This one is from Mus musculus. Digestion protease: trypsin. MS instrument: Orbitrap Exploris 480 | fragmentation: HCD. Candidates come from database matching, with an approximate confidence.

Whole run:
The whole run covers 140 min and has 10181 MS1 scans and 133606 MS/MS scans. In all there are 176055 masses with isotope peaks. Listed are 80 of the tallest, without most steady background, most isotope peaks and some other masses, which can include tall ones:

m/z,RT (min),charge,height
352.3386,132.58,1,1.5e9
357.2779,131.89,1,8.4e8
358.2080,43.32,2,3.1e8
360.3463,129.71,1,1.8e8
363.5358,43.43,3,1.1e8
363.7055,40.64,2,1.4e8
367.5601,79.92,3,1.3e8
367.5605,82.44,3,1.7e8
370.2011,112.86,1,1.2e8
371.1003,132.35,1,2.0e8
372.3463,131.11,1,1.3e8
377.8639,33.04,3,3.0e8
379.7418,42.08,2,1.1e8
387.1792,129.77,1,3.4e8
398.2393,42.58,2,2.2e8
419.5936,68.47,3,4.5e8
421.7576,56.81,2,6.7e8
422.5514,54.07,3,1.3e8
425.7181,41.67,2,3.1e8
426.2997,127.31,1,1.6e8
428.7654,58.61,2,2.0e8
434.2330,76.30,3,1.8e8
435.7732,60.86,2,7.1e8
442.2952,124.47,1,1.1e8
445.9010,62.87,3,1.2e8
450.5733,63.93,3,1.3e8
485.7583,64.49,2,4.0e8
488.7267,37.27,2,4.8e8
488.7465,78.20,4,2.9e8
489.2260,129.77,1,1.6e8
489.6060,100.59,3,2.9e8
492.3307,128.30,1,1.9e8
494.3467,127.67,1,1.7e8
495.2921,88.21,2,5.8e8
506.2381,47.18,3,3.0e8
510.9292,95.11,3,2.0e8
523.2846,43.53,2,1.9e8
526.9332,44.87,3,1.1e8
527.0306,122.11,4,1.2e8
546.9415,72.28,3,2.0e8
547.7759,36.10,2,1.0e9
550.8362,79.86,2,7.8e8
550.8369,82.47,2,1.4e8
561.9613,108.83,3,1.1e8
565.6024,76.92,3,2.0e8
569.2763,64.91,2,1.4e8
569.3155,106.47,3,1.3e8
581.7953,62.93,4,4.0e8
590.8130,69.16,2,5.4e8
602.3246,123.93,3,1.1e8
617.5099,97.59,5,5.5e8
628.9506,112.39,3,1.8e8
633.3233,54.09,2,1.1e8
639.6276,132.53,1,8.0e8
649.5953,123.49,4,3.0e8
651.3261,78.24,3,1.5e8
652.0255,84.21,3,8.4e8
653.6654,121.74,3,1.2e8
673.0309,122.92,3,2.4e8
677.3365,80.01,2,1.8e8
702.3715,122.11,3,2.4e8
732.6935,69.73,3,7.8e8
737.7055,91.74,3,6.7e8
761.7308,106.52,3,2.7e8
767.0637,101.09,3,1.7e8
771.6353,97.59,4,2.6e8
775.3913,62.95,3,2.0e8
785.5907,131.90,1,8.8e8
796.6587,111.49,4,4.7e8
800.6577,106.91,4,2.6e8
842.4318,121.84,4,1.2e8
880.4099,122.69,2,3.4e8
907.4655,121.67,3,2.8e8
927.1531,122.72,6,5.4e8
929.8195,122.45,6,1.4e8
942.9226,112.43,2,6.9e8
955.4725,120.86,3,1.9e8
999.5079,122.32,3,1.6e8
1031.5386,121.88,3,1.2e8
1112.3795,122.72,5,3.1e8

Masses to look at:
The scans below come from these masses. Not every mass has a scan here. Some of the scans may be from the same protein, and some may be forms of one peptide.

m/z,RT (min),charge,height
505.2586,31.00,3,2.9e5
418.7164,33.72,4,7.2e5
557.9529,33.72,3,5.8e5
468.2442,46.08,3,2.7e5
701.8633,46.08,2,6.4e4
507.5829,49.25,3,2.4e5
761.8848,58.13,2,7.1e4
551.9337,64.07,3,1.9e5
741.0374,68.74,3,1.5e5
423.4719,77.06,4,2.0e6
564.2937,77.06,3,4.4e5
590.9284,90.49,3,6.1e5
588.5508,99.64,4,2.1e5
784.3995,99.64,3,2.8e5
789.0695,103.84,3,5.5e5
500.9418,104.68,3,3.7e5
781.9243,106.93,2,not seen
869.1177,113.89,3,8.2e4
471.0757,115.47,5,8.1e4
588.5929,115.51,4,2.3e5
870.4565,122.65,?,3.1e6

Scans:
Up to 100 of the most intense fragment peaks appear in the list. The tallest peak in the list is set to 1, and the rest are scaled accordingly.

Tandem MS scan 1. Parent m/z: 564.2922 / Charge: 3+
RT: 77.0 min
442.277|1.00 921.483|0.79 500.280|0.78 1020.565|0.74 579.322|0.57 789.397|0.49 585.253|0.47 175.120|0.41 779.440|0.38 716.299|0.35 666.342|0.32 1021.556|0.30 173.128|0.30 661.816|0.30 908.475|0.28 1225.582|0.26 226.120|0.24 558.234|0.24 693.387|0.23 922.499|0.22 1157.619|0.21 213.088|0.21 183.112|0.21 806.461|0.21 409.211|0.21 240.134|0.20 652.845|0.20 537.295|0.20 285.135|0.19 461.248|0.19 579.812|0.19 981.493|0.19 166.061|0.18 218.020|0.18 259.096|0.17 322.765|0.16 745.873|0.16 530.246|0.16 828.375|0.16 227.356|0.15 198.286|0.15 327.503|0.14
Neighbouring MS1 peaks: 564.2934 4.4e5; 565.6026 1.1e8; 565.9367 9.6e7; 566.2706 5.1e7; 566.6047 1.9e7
Peak labels: a2 at 173.128, y1 at 175.120, b2-H2O at 183.112, internal-FH at 285.135, y4 at 442.277, y8²⁺ at 461.248, y10²⁺ at 579.322, y11²⁺ at 652.845, y6 at 693.387, y13²⁺ at 745.873, y14²⁺ at 789.397, y7 at 806.461, y8 at 921.483, y9 at 1020.565, y10 at 1157.619
Proposed sequence: ISADFHVDLNHPAVR
Posterior probability: 99%
Source protein: Dedicator of cytokinesis protein 10 (Dock10, Q8BZN6)

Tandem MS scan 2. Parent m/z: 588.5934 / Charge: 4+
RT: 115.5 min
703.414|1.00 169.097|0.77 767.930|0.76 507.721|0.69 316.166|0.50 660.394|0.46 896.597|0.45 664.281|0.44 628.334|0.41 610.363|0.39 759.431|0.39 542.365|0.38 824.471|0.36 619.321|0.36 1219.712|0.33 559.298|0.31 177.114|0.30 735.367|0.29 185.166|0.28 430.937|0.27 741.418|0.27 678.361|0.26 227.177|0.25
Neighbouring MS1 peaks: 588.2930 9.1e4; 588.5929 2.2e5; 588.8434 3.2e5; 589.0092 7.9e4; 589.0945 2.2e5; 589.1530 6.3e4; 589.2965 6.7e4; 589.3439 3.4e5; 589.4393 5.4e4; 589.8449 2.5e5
Peak labels: internal-PA at 169.097, internal-PAF at 316.166, y5 at 542.365, y11²⁺ at 610.363, y13²⁺ at 703.414, y14-NH3²⁺ at 759.431, y14²⁺ at 767.930, y15²⁺ at 824.471, y8 at 896.597, y11 at 1219.712
Proposed sequence: LKPAFFLESVDAHLQIGPLKK
Posterior probability: 90%
Source protein: E3 ubiquitin-protein ligase TRIM47 (Trim47, Q8C0E3)

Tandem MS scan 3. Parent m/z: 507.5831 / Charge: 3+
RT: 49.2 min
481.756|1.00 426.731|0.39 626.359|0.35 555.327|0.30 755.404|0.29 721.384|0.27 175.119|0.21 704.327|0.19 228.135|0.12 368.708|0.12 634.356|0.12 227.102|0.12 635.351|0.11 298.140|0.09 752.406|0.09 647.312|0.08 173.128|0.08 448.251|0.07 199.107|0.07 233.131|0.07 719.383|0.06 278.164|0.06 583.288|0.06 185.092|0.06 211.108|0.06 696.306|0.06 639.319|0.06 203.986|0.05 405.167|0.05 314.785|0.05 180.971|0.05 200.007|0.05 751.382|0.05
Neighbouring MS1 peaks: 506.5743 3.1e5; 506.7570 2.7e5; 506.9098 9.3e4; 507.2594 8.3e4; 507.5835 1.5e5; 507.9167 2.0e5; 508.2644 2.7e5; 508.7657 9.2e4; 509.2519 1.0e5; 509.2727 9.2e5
Peak labels: y1 at 175.119, internal-PE-CO at 199.107, b2-NH3 at 211.108, internal-PE at 227.102, b2 at 228.135, y5²⁺ at 368.708, y7²⁺ at 481.756, y10²⁺ at 647.312, y11²⁺ at 704.327, y5-NH3 at 719.383
Proposed sequence: INESDPEYLRER
Posterior probability: 90%
Source protein: Gamma-adducin (Add3, Q9QYB5)

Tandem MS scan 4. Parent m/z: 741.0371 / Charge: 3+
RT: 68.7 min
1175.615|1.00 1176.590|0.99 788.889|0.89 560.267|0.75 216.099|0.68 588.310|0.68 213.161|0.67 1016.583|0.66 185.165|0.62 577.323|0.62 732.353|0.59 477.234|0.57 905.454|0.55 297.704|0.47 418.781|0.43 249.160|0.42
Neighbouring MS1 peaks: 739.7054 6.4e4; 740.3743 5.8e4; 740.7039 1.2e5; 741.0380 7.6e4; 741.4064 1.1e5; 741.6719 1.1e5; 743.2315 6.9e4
Peak labels: a2 at 185.165, b2 at 213.161, internal-SGA at 216.099, y5 at 560.267, y10²⁺ at 588.310, y15²⁺ at 788.889, y10 at 1175.615
Proposed sequence: VLM(ox)GNIGSGAEPYIKNPDSNK at M+1
Posterior probability: 60%
Source protein: Dedicator of cytokinesis protein 10 (Dock10, Q8BZN6), if the peptide is right

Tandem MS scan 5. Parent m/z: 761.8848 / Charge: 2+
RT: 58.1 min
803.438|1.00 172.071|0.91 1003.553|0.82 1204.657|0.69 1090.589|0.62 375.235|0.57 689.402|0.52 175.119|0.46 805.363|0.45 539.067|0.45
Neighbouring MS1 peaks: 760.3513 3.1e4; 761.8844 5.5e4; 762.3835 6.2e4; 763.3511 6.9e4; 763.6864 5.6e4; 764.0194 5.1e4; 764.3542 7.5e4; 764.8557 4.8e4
Peak labels: b2 at 172.071, y1 at 175.119, y3 at 375.235, y7 at 803.438, y9 at 1003.553, y10 at 1090.589
Proposed sequence: GNFNSTVNNTVTVR
Posterior probability: 99%
Source protein: Dedicator of cytokinesis protein 10 (Dock10, Q8BZN6)

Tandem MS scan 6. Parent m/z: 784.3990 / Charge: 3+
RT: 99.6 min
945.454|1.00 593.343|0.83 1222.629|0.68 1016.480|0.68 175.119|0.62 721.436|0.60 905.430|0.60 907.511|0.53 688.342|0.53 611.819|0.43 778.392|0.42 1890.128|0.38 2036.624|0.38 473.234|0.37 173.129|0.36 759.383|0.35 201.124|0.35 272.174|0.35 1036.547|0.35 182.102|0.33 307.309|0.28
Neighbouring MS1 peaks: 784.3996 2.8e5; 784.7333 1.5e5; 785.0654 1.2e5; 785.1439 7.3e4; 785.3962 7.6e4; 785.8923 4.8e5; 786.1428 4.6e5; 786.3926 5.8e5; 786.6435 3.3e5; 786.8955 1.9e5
Peak labels: y1 at 175.119, b9²⁺ at 473.234, y5 at 593.343, y10²⁺ at 611.819, b6 at 688.342, y6 at 721.436, b7 at 759.383, precursor-H2O³⁺ at 778.392, y7 at 907.511, b9 at 945.454, b10 at 1016.480, y8 at 1036.547, y10 at 1222.629
Proposed sequence: RMATEVAADALGEEWKGYVVR
Posterior probability: 99%
Source protein: Small ribosomal subunit protein eS6 (Rps6, P62754)

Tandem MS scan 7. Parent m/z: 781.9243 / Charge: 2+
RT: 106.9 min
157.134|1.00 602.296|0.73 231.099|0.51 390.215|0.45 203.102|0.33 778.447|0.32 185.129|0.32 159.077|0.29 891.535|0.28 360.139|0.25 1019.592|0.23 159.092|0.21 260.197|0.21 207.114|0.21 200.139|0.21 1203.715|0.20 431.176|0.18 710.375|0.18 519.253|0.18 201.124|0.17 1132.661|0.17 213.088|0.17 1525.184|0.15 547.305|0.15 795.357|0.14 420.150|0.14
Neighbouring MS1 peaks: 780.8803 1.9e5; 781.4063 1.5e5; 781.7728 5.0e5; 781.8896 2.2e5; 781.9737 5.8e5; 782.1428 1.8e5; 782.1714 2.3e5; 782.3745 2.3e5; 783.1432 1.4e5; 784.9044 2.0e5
Peak labels: a2 at 203.102, b2-H2O at 213.088, b2 at 231.099, y2 at 260.197, b3 at 360.139, b4 at 431.176, y6 at 778.447, y7 at 891.535, y8 at 1019.592, y9 at 1132.661, y10 at 1203.715
Proposed sequence: TEEALQLYNQIIK
Posterior probability: 99%
Source protein: Signal recognition particle subunit SRP72 (Srp72, F8VQC1)

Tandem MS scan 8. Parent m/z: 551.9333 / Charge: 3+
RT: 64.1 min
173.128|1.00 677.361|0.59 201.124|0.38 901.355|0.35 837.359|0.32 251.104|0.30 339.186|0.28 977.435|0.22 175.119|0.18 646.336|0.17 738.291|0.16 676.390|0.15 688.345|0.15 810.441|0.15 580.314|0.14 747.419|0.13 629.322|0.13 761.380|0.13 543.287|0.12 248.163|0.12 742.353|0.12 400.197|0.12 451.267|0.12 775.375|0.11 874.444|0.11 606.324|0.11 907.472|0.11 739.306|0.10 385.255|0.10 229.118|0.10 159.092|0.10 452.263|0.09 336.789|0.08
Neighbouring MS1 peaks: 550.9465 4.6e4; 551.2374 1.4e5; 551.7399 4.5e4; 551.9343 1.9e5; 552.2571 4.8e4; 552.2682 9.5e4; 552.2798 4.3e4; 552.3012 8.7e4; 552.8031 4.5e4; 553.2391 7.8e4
Peak labels: y1 at 175.119, y5²⁺ at 339.186, y3 at 451.267, y4 at 580.314, b5 at 646.336, y5 at 677.361, b6 at 775.375, b8 at 977.435
Proposed sequence: FDRINESDPEYLR
Posterior probability: 99%
Source protein: Gamma-adducin (Add3, Q9QYB5)

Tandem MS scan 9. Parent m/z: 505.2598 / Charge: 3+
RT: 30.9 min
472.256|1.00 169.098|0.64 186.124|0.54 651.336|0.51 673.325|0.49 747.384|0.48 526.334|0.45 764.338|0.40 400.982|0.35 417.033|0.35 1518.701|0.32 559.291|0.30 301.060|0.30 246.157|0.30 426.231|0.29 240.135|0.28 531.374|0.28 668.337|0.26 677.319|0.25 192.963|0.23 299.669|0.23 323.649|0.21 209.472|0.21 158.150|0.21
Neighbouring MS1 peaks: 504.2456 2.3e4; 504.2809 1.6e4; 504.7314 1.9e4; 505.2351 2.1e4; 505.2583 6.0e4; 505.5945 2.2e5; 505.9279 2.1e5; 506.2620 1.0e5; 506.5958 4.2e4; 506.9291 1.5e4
Peak labels: b3-H2O²⁺ at 169.098, b2-H2O at 240.135, y2 at 246.157, b4 at 426.231, y4 at 472.256, y5 at 559.291, y6 at 673.325
Proposed sequence: KEPAISSQNSPEAR
Posterior probability: 90%
Source protein: Transcription elongation factor A protein 1 (Tcea1, P10711)

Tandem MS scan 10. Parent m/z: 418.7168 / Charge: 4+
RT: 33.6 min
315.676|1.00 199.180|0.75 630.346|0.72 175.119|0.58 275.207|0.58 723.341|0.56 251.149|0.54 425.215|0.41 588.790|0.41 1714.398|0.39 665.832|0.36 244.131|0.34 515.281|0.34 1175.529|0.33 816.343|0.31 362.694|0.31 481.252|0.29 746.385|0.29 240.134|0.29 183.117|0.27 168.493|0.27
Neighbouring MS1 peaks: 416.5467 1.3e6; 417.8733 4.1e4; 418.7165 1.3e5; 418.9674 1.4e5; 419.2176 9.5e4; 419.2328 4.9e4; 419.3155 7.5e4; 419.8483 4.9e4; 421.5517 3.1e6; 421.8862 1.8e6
Peak labels: a2 at 199.180, internal-DK at 244.131, y2 at 275.207, y5²⁺ at 315.676, y11³⁺ at 425.215, y4-H2O at 515.281, y10²⁺ at 588.790, y5 at 630.346, y12²⁺ at 665.832, y13²⁺ at 723.341
Proposed sequence: LLDGPSTDKDPEEKK
Posterior probability: 90%
Source protein: Transcription elongation factor A protein 1 (Tcea1, P10711)

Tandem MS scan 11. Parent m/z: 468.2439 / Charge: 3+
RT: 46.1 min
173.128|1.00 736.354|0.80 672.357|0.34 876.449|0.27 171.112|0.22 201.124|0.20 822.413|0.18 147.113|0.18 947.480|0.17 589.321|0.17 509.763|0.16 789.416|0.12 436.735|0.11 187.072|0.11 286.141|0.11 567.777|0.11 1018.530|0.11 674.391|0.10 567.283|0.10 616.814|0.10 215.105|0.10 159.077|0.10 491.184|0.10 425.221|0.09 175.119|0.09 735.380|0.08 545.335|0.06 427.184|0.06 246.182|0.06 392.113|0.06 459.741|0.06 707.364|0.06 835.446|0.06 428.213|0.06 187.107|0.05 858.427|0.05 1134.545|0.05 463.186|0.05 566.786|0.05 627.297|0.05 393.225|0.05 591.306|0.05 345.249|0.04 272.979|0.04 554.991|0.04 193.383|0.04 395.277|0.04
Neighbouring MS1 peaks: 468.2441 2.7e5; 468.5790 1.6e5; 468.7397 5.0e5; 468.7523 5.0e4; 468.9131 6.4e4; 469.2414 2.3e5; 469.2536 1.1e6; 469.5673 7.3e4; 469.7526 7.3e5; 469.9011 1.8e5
Peak labels: y1 at 147.113, b2 at 171.112, internal-VDA at 286.141, y9²⁺ at 509.763, y4 at 545.335, y10²⁺ at 567.283, y11²⁺ at 616.814, y5 at 674.391, y6 at 789.416, y7-H2O at 858.427, y7 at 876.449, y8 at 947.480, y9 at 1018.530
Proposed sequence: AVVDAASDEERLK
Posterior probability: 99%
Source protein: Histone PARylation factor 1 (Hpf1, Q8CFE2)

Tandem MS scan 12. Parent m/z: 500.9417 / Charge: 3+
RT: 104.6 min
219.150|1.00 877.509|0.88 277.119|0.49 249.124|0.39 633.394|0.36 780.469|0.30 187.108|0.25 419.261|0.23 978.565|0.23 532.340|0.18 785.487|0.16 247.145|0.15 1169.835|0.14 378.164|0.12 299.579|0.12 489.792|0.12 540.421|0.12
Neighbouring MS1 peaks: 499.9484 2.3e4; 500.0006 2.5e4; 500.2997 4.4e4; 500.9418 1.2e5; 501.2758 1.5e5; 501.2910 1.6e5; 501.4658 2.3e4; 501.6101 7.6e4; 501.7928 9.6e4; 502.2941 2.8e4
Peak labels: a2 at 219.150, b2 at 247.145, internal-FT at 249.124, internal-FE at 277.119, internal-FET at 378.164, y4 at 419.261, y9²⁺ at 489.792, y5 at 532.340, y6 at 633.394, y7 at 780.469, y8 at 877.509, y9 at 978.565
Proposed sequence: FVFETPFTLSGKK
Posterior probability: 99%
Source protein: Dedicator of cytokinesis protein 10 (Dock10, Q8BZN6)

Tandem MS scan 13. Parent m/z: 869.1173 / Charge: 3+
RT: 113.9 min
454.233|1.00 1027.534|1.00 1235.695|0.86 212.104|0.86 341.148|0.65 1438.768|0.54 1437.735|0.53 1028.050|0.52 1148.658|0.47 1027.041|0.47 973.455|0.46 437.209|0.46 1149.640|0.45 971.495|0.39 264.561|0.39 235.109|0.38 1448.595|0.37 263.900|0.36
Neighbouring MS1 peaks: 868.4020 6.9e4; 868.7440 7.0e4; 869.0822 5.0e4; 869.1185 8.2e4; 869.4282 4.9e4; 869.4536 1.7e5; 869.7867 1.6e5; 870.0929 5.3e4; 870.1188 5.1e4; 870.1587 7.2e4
Peak labels: b2 at 212.104, b3 at 341.148, b4-NH3 at 437.209, b4 at 454.233, y18²⁺ at 1027.041, y18²⁺ 13C at 1027.534, y10 at 1148.658, y11 at 1235.695, y13 at 1437.735
Proposed sequence: NPELVPQNYISDSPAQSIVQHLR
Posterior probability: 90%
Source protein: von Willebrand factor A domain-containing protein 8 (Vwa8, Q8CC88)

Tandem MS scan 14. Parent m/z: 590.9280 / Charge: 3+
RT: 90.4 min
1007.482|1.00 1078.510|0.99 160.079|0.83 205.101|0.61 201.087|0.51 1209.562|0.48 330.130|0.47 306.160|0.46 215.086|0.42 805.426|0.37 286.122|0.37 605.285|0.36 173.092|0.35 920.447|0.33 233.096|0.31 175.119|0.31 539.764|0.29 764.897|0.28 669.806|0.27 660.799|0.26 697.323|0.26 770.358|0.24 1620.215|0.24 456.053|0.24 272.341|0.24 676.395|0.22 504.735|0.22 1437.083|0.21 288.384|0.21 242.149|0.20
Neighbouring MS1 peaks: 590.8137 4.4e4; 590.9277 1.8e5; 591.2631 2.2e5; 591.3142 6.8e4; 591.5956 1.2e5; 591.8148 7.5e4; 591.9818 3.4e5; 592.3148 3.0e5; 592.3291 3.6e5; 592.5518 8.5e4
Peak labels: internal-TA at 173.092, y1 at 175.119, internal-AE at 201.087, a2 at 205.101, b2-H2O at 215.086, b2 at 233.096, b3-H2O at 286.122, y2 at 306.160, internal-AEE at 330.130, y9²⁺ at 539.764, y10²⁺ at 605.285, y11-H2O²⁺ at 660.799, y11²⁺ at 669.806, y6 at 805.426, y7 at 920.447, y8 at 1007.482, y9 at 1078.510, y10 at 1209.562
Proposed sequence: MTAEEMASDELKEMR
Posterior probability: 99%
Source protein: Transcription elongation factor A protein 1 (Tcea1, P10711)

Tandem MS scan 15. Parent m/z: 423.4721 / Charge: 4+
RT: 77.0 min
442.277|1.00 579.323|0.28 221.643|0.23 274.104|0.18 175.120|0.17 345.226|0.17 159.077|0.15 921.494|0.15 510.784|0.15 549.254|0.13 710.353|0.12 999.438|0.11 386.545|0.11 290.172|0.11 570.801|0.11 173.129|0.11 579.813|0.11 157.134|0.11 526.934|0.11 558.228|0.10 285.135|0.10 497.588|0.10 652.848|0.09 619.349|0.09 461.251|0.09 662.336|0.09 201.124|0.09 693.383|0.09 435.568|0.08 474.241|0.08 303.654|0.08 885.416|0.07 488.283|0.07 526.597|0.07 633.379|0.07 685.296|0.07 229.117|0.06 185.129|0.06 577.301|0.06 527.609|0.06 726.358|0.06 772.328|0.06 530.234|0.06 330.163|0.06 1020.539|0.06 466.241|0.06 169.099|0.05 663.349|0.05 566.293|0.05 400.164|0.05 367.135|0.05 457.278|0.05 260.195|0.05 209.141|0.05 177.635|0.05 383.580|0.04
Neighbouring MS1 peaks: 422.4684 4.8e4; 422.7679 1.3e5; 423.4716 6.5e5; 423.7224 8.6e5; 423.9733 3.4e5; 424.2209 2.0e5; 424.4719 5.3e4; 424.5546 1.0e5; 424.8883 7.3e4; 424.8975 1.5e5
Same neutral mass as scan 1, in a different charge state and at about the same time. The peaks in common include that scan's y1, y4, y6, y8, y8²⁺ and y11²⁺.
Peak labels: internal-SA at 159.077, internal-PA at 169.099, a2 at 173.129, y1 at 175.120, b2 at 201.124, y4²⁺ at 221.643, internal-DL at 229.117, internal-SAD at 274.104, internal-FH at 285.135, y5²⁺ at 290.172, y3 at 345.226, y10³⁺ at 386.545, internal-DFH at 400.164, y11³⁺ at 435.568, y4 at 442.277, y8²⁺ at 461.251, y13³⁺ at 497.588, y9²⁺ at 510.784, y14³⁺ at 526.597, y14³⁺ 13C at 526.934, y10-NH3²⁺ at 570.801, y11²⁺ at 652.848, y6 at 693.383, y12²⁺ at 710.353, b8 at 885.416, y8 at 921.494
Proposed sequence: ISADFHVDLNHPAVR
Posterior probability: 99%
Source protein: Dedicator of cytokinesis protein 10 (Dock10, Q8BZN6)

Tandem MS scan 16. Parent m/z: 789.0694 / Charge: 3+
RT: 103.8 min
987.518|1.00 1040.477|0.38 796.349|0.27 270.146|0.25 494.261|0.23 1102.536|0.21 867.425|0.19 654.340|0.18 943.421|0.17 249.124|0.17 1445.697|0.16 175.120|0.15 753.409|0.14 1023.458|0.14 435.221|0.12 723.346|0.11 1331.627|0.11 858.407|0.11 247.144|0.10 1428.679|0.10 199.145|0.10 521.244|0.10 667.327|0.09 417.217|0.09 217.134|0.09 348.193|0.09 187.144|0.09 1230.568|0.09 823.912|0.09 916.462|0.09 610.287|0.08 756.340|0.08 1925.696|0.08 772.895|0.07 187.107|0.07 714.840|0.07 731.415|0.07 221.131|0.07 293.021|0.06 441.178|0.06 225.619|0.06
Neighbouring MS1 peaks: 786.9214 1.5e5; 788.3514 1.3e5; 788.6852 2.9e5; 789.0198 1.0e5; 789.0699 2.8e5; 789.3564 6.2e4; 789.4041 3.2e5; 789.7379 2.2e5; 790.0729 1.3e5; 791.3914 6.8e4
Peak labels: y1 at 175.120, b2 at 187.107, internal-VV at 199.145, internal-TF-CO at 221.131, internal-FV at 247.144, internal-TF at 249.124, b3-H2O at 270.146, internal-TFV at 348.193, b4-H2O at 417.217, b4 at 435.221, y8²⁺ at 494.261, y5 at 654.340, y12-NH3²⁺ at 714.840, y12²⁺ at 723.346, y6 at 753.409, y13²⁺ at 772.895, y15-NH3²⁺ at 858.407, y16²⁺ at 916.462, y8 at 987.518, y9 at 1102.536, y11 at 1331.627, y12-NH3 at 1428.679, y12 at 1445.697
Proposed sequence: VSTFVVSTVNTQDPHVNAFFR
Posterior probability: 99%
Source protein: Dedicator of cytokinesis protein 10 (Dock10, Q8BZN6)
Likely interfering peptide: TISHPPDMSGWNPFGEDNFSK, 3+, precursor 788.35. Ions: y5 at 610.287, y7 at 796.349, y8 at 943.421, b10 at 1023.458, y9 at 1040.477

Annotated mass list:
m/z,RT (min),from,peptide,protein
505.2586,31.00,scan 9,KEPAISSQNSPEAR,Tcea1
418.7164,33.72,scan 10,LLDGPSTDKDPEEKK,Tcea1
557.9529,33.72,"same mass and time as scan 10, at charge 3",LLDGPSTDKDPEEKK,Tcea1
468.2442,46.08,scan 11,AVVDAASDEERLK,Hpf1
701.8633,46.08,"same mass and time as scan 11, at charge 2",AVVDAASDEERLK,Hpf1
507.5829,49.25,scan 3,INESDPEYLRER,Add3
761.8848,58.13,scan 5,GNFNSTVNNTVTVR,Dock10
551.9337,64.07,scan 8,FDRINESDPEYLR,Add3
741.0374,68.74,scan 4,VLM(ox)GNIGSGAEPYIKNPDSNK at M+1 (uncertain),"Dock10, if the peptide is right"
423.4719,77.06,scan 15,ISADFHVDLNHPAVR,Dock10
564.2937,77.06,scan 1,ISADFHVDLNHPAVR,Dock10
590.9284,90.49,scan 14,MTAEEMASDELKEMR,Tcea1
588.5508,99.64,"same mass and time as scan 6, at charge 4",RMATEVAADALGEEWKGYVVR,Rps6
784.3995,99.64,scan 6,RMATEVAADALGEEWKGYVVR,Rps6
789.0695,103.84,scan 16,VSTFVVSTVNTQDPHVNAFFR,Dock10
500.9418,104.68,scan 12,FVFETPFTLSGKK,Dock10
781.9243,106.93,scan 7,TEEALQLYNQIIK,Srp72
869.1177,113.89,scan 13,NPELVPQNYISDSPAQSIVQHLR,Vwa8
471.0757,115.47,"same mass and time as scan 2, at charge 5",LKPAFFLESVDAHLQIGPLKK,Trim47
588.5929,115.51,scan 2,LKPAFFLESVDAHLQIGPLKK,Trim47
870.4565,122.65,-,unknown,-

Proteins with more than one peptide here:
- Scans 1, 5, 12, 15 and 16: 4 peptides of Dedicator of cytokinesis protein 10 (Dock10, Q8BZN6). These scans cover residues 191-204, 438-452, 845-865 and 1977-1989 of its 2187 residues. Scan 4 may belong here too.
- Scans 3 and 8: 2 peptides of Gamma-adducin (Add3, Q9QYB5). These scans cover residues 25-39 of its 706 residues.
- Scans 9, 10 and 14: 3 peptides of Transcription elongation factor A protein 1 (Tcea1, P10711). These scans cover residues 76-104 and 223-237 of its 301 residues.